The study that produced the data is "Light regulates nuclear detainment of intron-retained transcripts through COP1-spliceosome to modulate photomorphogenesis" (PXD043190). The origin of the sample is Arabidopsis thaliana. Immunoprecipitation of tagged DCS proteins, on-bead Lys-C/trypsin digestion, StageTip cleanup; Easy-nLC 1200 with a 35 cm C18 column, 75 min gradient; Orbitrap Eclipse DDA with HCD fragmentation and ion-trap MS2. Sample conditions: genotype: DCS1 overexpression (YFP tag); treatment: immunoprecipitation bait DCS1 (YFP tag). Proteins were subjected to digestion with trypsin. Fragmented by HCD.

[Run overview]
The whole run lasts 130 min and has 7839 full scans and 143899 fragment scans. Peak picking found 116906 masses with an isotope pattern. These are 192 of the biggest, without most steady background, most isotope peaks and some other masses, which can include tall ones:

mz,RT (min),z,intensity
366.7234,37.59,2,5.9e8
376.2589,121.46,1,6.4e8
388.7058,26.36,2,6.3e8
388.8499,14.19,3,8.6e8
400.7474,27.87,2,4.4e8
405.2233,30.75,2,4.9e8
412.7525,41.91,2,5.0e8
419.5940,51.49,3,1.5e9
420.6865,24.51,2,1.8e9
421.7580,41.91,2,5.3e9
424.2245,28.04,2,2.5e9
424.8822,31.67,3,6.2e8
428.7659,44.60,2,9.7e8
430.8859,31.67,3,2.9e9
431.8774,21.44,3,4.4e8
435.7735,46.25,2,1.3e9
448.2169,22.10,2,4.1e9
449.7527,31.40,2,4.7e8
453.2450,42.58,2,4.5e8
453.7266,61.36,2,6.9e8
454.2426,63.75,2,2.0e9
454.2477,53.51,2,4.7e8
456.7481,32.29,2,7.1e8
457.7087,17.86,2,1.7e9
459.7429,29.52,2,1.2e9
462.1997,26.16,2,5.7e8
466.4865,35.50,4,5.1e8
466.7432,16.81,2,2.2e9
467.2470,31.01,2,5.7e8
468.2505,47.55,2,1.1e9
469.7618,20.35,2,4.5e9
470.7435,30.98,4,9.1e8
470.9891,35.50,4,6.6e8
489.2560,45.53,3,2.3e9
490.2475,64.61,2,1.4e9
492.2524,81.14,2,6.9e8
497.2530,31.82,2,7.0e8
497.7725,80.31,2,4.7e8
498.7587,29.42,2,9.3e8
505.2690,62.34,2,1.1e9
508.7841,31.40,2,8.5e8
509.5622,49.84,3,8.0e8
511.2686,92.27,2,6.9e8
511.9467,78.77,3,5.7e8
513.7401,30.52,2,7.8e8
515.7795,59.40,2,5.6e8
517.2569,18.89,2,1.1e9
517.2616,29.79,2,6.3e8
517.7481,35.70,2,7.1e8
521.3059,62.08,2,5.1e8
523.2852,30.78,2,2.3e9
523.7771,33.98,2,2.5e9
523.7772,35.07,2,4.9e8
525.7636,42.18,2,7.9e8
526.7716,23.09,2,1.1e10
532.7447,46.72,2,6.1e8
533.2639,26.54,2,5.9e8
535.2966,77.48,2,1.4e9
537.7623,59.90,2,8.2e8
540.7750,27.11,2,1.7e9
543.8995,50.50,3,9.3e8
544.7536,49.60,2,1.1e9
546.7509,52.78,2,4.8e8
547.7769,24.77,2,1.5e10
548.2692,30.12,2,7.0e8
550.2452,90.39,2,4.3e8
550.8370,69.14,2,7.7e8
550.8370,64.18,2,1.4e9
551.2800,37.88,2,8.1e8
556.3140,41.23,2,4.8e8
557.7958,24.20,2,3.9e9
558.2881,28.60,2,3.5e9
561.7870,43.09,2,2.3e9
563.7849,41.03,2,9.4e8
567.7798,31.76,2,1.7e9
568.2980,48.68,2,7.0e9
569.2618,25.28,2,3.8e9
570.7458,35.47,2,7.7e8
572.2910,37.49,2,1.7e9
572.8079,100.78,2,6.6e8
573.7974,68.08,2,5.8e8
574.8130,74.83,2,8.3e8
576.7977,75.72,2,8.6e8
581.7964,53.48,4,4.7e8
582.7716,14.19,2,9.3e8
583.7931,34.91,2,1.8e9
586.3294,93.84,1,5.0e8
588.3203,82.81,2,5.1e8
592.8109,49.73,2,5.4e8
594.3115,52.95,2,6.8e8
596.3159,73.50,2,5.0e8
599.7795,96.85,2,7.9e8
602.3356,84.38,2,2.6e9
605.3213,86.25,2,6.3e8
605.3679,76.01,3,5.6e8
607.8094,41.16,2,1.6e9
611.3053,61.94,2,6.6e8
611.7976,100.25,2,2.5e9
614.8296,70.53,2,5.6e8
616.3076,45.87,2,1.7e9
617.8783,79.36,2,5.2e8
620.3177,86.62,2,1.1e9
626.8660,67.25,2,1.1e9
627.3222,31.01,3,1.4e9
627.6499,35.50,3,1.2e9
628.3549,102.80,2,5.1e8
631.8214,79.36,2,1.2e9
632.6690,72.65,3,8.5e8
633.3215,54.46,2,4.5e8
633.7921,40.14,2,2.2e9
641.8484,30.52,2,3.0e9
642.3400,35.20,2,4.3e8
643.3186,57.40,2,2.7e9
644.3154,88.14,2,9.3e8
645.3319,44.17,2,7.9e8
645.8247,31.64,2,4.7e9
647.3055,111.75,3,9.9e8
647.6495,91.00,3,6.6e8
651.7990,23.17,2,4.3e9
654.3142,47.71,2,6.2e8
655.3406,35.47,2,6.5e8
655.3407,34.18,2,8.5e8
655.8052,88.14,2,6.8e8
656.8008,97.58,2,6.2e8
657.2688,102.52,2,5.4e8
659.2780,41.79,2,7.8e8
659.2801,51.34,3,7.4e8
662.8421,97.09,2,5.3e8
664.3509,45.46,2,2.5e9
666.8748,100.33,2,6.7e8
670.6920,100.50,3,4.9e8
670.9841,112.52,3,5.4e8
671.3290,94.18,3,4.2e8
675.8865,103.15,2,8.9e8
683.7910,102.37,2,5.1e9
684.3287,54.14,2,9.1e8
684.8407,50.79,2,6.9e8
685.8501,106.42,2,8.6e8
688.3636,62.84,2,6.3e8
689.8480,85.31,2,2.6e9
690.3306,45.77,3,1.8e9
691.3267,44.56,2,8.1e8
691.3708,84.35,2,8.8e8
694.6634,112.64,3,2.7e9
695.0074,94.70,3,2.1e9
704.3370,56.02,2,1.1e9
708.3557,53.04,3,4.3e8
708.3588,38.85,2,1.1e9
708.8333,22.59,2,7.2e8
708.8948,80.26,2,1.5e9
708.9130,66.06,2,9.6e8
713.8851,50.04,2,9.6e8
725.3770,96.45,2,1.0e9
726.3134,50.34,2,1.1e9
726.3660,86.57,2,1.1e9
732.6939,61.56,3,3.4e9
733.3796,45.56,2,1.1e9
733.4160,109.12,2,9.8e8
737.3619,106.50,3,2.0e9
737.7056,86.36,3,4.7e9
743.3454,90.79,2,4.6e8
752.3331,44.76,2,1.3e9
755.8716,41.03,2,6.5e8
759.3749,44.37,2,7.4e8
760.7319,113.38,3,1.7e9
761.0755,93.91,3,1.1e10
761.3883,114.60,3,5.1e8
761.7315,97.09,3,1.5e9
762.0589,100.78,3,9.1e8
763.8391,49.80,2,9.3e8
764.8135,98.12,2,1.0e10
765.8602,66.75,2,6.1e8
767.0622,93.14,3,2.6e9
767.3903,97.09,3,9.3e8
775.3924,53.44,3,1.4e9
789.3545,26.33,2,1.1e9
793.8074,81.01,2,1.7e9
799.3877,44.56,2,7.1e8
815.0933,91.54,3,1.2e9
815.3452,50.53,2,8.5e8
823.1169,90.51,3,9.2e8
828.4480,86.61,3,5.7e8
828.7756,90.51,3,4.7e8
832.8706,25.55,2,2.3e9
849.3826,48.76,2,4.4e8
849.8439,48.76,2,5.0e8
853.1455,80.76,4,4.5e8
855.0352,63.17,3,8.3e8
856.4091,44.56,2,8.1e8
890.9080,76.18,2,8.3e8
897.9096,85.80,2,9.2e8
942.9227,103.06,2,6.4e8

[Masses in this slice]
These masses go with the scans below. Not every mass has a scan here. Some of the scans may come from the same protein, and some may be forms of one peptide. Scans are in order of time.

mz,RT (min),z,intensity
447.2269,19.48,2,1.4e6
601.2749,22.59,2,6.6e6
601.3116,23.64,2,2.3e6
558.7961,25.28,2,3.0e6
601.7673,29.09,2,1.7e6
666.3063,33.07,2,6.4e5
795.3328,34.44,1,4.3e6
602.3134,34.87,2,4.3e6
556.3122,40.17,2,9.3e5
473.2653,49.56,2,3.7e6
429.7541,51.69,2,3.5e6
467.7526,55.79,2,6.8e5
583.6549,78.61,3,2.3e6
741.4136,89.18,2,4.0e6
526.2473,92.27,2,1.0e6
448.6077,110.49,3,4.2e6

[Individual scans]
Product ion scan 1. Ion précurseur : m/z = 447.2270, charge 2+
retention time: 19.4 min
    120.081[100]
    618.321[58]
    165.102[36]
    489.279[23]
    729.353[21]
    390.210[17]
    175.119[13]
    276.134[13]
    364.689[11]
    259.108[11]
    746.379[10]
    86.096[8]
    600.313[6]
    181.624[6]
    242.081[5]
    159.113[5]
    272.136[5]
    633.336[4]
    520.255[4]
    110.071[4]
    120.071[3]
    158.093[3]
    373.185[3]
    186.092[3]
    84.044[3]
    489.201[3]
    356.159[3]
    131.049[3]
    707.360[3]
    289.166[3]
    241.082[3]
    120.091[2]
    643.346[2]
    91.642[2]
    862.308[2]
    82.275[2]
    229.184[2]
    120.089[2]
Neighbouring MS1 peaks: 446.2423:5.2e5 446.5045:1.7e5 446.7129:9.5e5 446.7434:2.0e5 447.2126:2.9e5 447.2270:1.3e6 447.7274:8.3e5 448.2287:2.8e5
Leading candidate: FQEVTNR (firm)
Peak labels:
84.044	Imm-E-H2O
120.081	Imm-F
158.093	y1-NH3
175.119	y1
259.108	b2-NH3
272.136	y2-NH3
276.134	b2
289.166	y2
364.689	y6-H2O++
373.185	y3-NH3
390.210	y3
489.279	y4
600.313	y5-H2O
618.321	y5
729.353	y6-NH3
746.379	y6

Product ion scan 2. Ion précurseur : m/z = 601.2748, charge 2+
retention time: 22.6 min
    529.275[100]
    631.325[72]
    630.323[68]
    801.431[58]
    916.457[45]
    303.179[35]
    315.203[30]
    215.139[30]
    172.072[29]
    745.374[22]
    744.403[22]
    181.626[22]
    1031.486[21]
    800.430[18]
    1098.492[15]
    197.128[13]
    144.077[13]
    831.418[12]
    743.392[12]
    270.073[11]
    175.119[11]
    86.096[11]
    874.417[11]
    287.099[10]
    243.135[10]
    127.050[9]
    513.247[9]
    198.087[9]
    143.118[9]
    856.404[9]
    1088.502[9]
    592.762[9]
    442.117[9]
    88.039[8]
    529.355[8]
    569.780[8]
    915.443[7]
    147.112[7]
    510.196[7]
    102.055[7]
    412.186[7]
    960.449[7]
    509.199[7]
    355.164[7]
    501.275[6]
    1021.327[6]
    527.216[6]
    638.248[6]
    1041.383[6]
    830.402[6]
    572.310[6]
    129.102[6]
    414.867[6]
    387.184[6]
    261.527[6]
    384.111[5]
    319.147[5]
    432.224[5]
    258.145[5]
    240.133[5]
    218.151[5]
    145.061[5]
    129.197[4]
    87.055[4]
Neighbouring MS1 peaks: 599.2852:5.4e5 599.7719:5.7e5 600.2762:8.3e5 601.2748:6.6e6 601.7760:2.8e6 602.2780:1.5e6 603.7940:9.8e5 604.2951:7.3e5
Leading candidate: NGDDGLTPEQR (firm)
Peak labels:
86.096	Imm-L/I
87.055	a1
88.039	Imm-D
102.055	Imm-E
144.077	a2
172.072	b2
175.119	y1
270.073	b3-NH3
287.099	b3
303.179	y2
355.164	internal PEQ
432.224	y3
442.117	b5-NH3
529.275	y4
592.762	precursor-NH3++
630.323	y5
800.430	y7

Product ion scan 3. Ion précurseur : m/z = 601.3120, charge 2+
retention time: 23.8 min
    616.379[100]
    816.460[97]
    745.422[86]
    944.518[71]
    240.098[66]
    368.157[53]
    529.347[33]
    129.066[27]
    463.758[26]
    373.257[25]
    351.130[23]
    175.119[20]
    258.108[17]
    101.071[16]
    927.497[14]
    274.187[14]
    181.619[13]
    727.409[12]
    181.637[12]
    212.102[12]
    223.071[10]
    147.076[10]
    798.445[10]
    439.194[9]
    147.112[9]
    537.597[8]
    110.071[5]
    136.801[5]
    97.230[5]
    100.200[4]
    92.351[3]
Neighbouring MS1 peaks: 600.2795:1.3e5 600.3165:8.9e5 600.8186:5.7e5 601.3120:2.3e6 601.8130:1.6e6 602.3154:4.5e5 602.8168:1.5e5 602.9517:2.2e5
Leading candidate: EQQAESGVVVR (firm)
Peak labels:
101.071	Imm-Q
175.119	y1
240.098	b2-H2O
258.108	b2
274.187	y2
368.157	b3-H2O
373.257	y3
439.194	b4-H2O
463.758	y9-H2O++
529.347	y5
616.379	y6
727.409	y7-H2O
745.422	y7
798.445	y8-H2O
816.460	y8
927.497	y9-NH3
944.518	y9

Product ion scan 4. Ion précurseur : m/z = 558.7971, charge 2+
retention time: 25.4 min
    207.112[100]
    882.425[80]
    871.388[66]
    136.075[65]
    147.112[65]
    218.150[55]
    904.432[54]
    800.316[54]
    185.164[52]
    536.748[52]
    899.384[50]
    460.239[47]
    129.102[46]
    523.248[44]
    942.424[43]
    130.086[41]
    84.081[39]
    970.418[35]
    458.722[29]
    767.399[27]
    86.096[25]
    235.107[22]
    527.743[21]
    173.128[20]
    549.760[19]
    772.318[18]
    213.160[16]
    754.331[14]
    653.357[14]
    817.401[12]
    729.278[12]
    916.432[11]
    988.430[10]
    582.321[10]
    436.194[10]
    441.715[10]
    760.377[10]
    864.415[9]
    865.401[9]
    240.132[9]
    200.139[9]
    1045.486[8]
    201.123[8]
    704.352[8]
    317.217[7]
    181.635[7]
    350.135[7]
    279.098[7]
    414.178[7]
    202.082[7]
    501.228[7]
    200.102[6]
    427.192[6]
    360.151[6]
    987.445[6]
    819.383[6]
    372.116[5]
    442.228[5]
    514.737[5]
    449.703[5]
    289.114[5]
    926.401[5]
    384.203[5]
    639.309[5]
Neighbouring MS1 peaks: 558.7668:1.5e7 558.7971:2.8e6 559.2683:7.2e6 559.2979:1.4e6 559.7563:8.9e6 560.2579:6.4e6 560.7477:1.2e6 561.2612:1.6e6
Leading candidate: VLSGGGSVPSEK (good)
Peak labels:
84.081	Imm-K-NH3
86.096	Imm-L/I
129.102	y1-H2O
130.086	y1-NH3
147.112	y1
185.164	a2
202.082	internal SGG
213.160	b2
442.228	y4-H2O
460.239	y4
760.377	y8
817.401	y9
904.432	y10

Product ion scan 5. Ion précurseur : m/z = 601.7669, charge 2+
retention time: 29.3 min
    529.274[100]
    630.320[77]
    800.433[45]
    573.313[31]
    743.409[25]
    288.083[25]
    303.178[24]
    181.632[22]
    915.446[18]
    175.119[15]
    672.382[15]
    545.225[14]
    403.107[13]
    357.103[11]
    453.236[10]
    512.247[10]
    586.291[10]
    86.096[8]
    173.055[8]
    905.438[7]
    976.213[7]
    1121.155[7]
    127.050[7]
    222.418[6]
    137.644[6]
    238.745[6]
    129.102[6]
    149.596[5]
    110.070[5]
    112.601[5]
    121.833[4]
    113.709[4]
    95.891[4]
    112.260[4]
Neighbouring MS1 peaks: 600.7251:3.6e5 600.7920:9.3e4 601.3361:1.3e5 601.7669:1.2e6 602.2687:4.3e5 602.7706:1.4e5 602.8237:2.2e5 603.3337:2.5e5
Relative to scan 2, the neutral mass is about 0.98 Da heavier. Recurring here: that scan's y1, y2, y4, y5 and y7. Shifted by that mass: scan 2's b2 to 173.055, b3 to 288.083.
Leading candidate: N(+0.98)GDDGLTPEQR (firm)
Peak labels:
86.096	Imm-L/I
173.055	b2
175.119	y1
288.083	b3
303.178	y2
403.107	b4
512.247	y4-NH3
529.274	y4
630.320	y5
743.409	y6
800.433	y7
915.446	y8

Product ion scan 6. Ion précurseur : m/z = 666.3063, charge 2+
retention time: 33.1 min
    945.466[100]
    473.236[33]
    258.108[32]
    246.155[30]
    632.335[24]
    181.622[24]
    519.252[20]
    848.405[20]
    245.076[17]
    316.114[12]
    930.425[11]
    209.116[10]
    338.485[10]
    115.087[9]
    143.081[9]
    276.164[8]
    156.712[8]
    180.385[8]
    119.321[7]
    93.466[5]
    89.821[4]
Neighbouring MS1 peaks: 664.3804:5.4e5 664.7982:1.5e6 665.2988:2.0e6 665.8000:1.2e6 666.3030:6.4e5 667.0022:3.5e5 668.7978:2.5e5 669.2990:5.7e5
Leading candidate: AADEPSEISADAR (firm)
Peak labels:
115.087	a2
143.081	b2
245.076	internal DE
246.155	y2
258.108	b3
316.114	internal ADE
473.236	y9++
519.252	y5
632.335	y6
848.405	y8
945.466	y9

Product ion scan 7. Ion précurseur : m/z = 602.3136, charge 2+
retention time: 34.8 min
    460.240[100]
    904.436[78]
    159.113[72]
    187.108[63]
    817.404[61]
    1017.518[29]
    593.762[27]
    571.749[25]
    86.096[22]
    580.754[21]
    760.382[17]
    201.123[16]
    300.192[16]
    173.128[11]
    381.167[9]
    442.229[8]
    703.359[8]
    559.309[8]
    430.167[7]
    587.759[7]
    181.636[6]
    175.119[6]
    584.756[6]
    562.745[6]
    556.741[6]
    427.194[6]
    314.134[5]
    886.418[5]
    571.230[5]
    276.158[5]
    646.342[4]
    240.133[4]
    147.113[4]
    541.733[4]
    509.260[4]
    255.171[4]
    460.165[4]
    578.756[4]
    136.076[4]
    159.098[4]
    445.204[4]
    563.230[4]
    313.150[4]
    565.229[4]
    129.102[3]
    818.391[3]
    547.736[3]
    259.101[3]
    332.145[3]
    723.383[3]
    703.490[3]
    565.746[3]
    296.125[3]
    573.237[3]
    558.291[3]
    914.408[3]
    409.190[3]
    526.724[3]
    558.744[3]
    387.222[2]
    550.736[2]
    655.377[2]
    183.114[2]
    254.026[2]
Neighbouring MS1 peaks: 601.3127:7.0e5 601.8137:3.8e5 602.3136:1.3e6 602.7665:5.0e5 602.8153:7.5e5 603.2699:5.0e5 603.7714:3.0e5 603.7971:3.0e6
Relative to scan 4, the neutral mass is about 87.03 Da heavier. Recurring here: that scan's y1, y4, y8, y9 and y10. Shifted by that mass: scan 4's b2 to 300.192 (b3 here).
Leading candidate: SVLSGGGSVPSEK (firm)
Peak labels:
86.096	Imm-L/I
129.102	y1-H2O
147.113	y1
159.113	a2
173.128	internal LS-CO
183.114	internal LS-H2O
187.108	b2
201.123	internal LS
259.101	internal SGGG
276.158	y2
296.125	internal PSE-H2O
300.192	b3
314.134	internal PSE
387.222	b4
442.229	y4-H2O
460.240	y4
509.260	y11++
558.291	b7
559.309	y5
646.342	y6
703.359	y7
760.382	y8
817.404	y9
886.418	y10-H2O
904.436	y10
1017.518	y11

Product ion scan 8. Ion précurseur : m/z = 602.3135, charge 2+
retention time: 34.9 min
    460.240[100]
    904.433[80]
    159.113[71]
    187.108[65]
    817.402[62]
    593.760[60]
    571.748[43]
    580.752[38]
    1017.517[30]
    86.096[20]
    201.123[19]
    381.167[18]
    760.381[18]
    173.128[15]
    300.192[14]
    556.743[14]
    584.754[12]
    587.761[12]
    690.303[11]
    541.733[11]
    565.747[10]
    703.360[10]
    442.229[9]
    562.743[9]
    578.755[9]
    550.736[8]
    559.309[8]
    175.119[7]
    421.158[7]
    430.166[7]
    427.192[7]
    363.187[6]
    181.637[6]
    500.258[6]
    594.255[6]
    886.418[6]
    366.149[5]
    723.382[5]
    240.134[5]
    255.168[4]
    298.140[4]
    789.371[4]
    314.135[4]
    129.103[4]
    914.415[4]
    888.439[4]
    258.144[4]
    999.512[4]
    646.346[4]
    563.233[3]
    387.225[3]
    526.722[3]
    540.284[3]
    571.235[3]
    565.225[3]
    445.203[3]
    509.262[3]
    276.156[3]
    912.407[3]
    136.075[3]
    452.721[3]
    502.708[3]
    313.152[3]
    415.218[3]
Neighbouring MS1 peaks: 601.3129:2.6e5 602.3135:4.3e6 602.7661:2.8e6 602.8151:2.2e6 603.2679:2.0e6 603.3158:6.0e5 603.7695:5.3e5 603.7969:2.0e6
The same precursor as scan 7 and at about the same time. Recurring here: scan 7's y5, y6, y7, y8, y9, y10, y11 and y11++.
Leading candidate: SVLSGGGSVPSEK (firm)
Peak labels:
86.096	Imm-L/I
129.103	y1-H2O
159.113	a2
173.128	internal LS-CO
187.108	b2
201.123	internal LS
258.144	y2-H2O
276.156	y2
300.192	b3
314.135	internal PSE
363.187	y3
387.225	b4
442.229	y4-H2O
452.721	y10++
460.240	y4
500.258	y11-H2O++
509.262	y11++
540.284	b7-H2O
559.309	y5
646.346	y6
703.360	y7
760.381	y8
817.402	y9
886.418	y10-H2O
904.433	y10
999.512	y11-H2O
1017.517	y11

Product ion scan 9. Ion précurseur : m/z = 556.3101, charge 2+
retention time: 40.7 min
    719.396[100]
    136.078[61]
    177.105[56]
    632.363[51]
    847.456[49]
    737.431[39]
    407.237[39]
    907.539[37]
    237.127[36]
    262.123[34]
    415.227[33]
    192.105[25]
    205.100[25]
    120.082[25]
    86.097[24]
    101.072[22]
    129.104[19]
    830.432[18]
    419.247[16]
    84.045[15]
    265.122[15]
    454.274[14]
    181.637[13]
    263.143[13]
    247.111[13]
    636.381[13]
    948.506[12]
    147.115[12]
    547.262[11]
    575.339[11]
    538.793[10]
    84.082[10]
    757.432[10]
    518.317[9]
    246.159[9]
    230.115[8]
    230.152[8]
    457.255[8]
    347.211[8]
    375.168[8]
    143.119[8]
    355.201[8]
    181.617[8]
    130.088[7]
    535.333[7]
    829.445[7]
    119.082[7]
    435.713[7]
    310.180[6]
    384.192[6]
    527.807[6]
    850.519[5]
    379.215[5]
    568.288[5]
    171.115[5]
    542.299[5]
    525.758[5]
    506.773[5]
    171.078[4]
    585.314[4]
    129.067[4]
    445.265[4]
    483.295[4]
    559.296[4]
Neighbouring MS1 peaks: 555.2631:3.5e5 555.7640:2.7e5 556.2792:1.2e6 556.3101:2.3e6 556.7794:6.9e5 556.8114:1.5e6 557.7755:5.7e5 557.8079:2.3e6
Leading candidate: GFGLTTKPYK (firm)
Peak labels:
84.082	Imm-K-NH3
86.097	Imm-L/I
120.082	Imm-F
129.104	y1-H2O
130.088	y1-NH3
136.078	Imm-Y
143.119	internal GL-CO
147.115	y1
171.115	internal GL
177.105	a2
205.100	b2
230.152	internal TK
262.123	b3
310.180	y2
407.237	y3
445.265	y8-H2O++
454.274	y8++
527.807	y9++
535.333	y4
559.296	b6-H2O
636.381	y5
737.431	y6
850.519	y7
907.539	y8
948.506	b9-NH3

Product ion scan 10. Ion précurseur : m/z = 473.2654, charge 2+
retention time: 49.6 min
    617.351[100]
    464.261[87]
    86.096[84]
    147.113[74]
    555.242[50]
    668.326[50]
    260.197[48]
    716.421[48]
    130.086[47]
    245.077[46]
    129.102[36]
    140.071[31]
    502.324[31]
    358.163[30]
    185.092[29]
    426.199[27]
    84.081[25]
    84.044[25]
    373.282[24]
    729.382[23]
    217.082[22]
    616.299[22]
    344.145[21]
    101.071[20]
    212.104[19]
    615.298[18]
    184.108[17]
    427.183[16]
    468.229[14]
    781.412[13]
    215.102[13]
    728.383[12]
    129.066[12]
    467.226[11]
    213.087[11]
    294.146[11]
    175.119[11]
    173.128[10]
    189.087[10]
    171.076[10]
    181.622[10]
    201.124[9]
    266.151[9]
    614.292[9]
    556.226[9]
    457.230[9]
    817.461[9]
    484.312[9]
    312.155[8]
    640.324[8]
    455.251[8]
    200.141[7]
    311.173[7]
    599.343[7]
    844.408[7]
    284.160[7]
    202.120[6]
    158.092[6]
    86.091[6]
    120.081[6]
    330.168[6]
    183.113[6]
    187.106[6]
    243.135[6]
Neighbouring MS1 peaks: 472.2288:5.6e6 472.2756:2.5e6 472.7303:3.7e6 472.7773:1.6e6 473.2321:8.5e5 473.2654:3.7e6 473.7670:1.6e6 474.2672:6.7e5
Leading candidate: QTVDELLK (firm)
Peak labels:
84.044	Imm-E-H2O
84.081	Imm-K-NH3
86.096	Imm-L/I
101.071	a1
129.102	y1-H2O
130.086	y1-NH3
147.113	y1
173.128	internal TV-CO
183.113	internal TV-H2O
187.106	internal VD-CO
201.124	internal TV
202.120	a2
212.104	b2-H2O
213.087	b2-NH3
215.102	internal VD
217.082	internal DE-CO
243.135	internal EL
245.077	internal DE
260.197	y2
311.173	b3-H2O
312.155	b3-NH3
344.145	internal VDE
358.163	internal DEL
373.282	y3
426.199	b4-H2O
427.183	b4-NH3
457.230	internal VDEL
464.261	precursor-H2O++
484.312	y4-H2O
502.324	y4
555.242	b5-H2O
556.226	b5-NH3
599.343	y5-H2O
617.351	y5
668.326	b6-H2O
716.421	y6
781.412	b7-H2O
817.461	y7

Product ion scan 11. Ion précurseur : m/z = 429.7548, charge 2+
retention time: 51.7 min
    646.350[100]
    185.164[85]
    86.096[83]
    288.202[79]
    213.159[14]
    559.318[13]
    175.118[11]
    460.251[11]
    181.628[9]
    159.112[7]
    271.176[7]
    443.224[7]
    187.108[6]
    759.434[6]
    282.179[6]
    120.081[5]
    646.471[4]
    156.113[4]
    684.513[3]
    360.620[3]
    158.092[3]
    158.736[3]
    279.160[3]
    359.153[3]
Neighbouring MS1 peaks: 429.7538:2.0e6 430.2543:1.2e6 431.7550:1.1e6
Leading candidate: VISVGDLR (firm)
Peak labels:
86.096	Imm-L/I
158.092	y1-NH3
159.112	internal SV-CO
175.118	y1
185.164	a2
187.108	internal SV
213.159	b2
271.176	y2-NH3
282.179	b3-H2O
288.202	y2
359.153	internal SVGD
443.224	y4-NH3
460.251	y4
559.318	y5
646.350	y6
759.434	y7

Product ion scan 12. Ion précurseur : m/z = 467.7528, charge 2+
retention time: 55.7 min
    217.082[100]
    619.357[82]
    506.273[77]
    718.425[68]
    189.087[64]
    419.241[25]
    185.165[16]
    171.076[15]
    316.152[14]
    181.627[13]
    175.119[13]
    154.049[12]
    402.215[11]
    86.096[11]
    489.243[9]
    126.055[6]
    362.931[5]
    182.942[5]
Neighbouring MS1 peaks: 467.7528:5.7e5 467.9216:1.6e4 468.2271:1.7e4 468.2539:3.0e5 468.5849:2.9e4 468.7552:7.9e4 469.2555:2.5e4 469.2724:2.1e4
Leading candidate: SEVLSPFR (firm)
Peak labels:
86.096	Imm-L/I
175.119	y1
189.087	a2
217.082	b2
316.152	b3
402.215	y3-NH3
419.241	y3
489.243	y4-NH3
506.273	y4
619.357	y5
718.425	y6

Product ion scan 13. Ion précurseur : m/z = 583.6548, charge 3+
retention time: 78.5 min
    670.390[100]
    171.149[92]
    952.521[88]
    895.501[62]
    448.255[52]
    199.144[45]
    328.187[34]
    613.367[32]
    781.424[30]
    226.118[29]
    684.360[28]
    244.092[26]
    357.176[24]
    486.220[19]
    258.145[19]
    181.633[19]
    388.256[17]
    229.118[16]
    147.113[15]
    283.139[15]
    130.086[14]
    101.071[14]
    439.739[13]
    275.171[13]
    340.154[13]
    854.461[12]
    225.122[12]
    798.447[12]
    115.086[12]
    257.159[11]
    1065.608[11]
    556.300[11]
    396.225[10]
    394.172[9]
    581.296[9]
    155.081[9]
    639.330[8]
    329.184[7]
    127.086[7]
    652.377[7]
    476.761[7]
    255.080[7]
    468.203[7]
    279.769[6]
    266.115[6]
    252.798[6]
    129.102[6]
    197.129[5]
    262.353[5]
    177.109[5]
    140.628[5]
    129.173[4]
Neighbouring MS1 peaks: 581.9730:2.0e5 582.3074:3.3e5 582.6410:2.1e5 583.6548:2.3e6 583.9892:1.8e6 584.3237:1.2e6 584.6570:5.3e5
Leading candidate: VVELDQLGPQGPQLQK (firm)
Peak labels:
101.071	Imm-Q
127.086	internal GP-CO
129.102	y1-H2O
130.086	y1-NH3
147.113	y1
155.081	internal GP
171.149	a2
199.144	b2
226.118	internal PQ
229.118	internal VE
244.092	internal DQ
257.159	y2-H2O
258.145	y2-NH3
275.171	y2
283.139	internal GPQ
328.187	b3
357.176	internal LDQ
388.256	y3
396.225	internal QLGP
439.739	y8-NH3++
448.255	y8++
476.761	y9++
486.220	internal ELDQ
556.300	b5
613.367	y5
670.390	y6
684.360	b6
781.424	y7-NH3
798.447	y7
854.461	b8
895.501	y8
952.521	y9
1065.608	y10

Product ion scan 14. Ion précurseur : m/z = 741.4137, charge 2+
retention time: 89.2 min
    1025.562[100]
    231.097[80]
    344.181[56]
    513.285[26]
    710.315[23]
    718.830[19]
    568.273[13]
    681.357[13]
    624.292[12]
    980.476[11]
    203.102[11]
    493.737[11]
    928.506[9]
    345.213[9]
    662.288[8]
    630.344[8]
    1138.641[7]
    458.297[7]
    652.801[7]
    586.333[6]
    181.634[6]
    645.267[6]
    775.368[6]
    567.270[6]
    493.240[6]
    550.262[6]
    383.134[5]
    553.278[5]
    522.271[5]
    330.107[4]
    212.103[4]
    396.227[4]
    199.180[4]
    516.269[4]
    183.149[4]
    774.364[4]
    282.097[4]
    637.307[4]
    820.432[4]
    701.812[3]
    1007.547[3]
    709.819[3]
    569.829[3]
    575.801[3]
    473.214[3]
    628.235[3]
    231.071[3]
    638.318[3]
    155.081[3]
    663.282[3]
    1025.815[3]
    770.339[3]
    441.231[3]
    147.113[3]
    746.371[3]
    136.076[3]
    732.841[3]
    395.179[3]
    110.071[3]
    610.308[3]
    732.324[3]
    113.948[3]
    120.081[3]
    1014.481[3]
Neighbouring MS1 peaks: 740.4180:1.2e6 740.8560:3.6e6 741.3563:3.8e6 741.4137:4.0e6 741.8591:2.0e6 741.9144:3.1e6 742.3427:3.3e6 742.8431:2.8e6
Leading candidate: TEIIPGLQGDLPTK (firm)
Peak labels:
147.113	y1
155.081	internal PG
203.102	a2
231.097	b2
344.181	b3
345.213	y3
458.297	y4
513.285	y10++
568.273	internal PGLQGD
569.829	y11++
630.344	y6
928.506	y9
1007.547	y10-H2O
1025.562	y10
1138.641	y11

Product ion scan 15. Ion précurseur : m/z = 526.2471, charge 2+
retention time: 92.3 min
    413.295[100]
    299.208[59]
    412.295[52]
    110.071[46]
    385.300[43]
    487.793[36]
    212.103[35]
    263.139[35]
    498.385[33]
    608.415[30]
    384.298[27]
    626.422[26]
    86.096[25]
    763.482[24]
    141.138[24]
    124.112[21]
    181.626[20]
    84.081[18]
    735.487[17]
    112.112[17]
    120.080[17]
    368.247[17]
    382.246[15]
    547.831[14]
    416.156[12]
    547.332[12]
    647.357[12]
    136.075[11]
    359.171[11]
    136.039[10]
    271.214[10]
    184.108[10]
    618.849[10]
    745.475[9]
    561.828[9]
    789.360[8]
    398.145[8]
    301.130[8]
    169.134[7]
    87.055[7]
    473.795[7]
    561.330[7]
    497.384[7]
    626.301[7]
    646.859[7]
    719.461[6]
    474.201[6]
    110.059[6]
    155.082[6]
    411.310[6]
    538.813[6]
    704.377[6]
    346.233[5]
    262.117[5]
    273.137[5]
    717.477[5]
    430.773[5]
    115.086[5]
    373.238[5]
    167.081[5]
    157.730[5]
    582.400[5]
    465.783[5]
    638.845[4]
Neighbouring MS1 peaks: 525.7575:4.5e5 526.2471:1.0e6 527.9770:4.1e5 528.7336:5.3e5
Leading candidate: none found

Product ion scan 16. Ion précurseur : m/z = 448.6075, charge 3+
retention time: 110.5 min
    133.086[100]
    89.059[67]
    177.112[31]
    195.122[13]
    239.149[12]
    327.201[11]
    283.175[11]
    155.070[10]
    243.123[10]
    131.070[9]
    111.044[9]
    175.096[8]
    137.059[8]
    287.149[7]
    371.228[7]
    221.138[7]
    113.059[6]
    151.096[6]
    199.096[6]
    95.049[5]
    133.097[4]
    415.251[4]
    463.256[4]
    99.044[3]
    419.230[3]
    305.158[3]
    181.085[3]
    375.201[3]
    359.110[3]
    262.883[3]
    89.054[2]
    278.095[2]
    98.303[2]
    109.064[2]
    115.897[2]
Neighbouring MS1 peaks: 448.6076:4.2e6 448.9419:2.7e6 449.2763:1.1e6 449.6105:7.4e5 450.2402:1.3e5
Leading candidate: no confident match

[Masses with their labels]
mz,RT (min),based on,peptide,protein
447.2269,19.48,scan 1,FQEVTNR,ATJ15
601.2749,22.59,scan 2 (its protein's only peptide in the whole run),NGDDGLTPEQR,Small EDRK-rich factor-like N-terminal domain-containing protein (A0A654FNX9) (rests on one peptide)
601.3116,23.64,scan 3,EQQAESGVVVR,ATJ15
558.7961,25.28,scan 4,VLSGGGSVPSEK,BGLC1
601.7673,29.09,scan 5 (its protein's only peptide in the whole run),N(+0.98)GDDGLTPEQR,Small EDRK-rich factor-like N-terminal domain-containing protein (A0A654FNX9) (rests on one peptide)
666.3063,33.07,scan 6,AADEPSEISADAR,hypothetical protein (A0A7G2F1J5)
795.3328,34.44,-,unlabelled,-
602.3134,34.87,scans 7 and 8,SVLSGGGSVPSEK,BGLC1
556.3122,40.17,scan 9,GFGLTTKPYK,BGLC1
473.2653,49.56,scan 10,QTVDELLK,ATJ15
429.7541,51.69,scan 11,VISVGDLR,hypothetical protein (A0A7G2F1J5)
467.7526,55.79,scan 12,SEVLSPFR,hypothetical protein (A0A7G2F1J5)
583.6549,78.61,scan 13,VVELDQLGPQGPQLQK,hypothetical protein (A0A7G2F1J5)
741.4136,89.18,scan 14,TEIIPGLQGDLPTK,BGLC1
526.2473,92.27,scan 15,unlabelled,-
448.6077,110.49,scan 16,unlabelled,-

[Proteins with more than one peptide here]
- Scans 1, 3 and 10: 3 peptides of Chaperone protein dnaJ 15 (ATJ15, Q9ZSY2). These scans cover residues 164-174, 322-328 and 334-341 of its 410 residues.
- Scans 4, 7, 8, 9 and 14: 4 peptides of Glycosyl hydrolase family protein (BGLC1, A0A1P8BG25). These scans cover residues 151-163, 273-286 and 692-701 of its 702 residues.
- Scans 6, 11, 12 and 13: 4 peptides of hypothetical protein (AT9943_LOCUS16979, A0A7G2F1J5). These scans cover residues 109-124, 246-258, 261-268 and 360-367 of its 509 residues.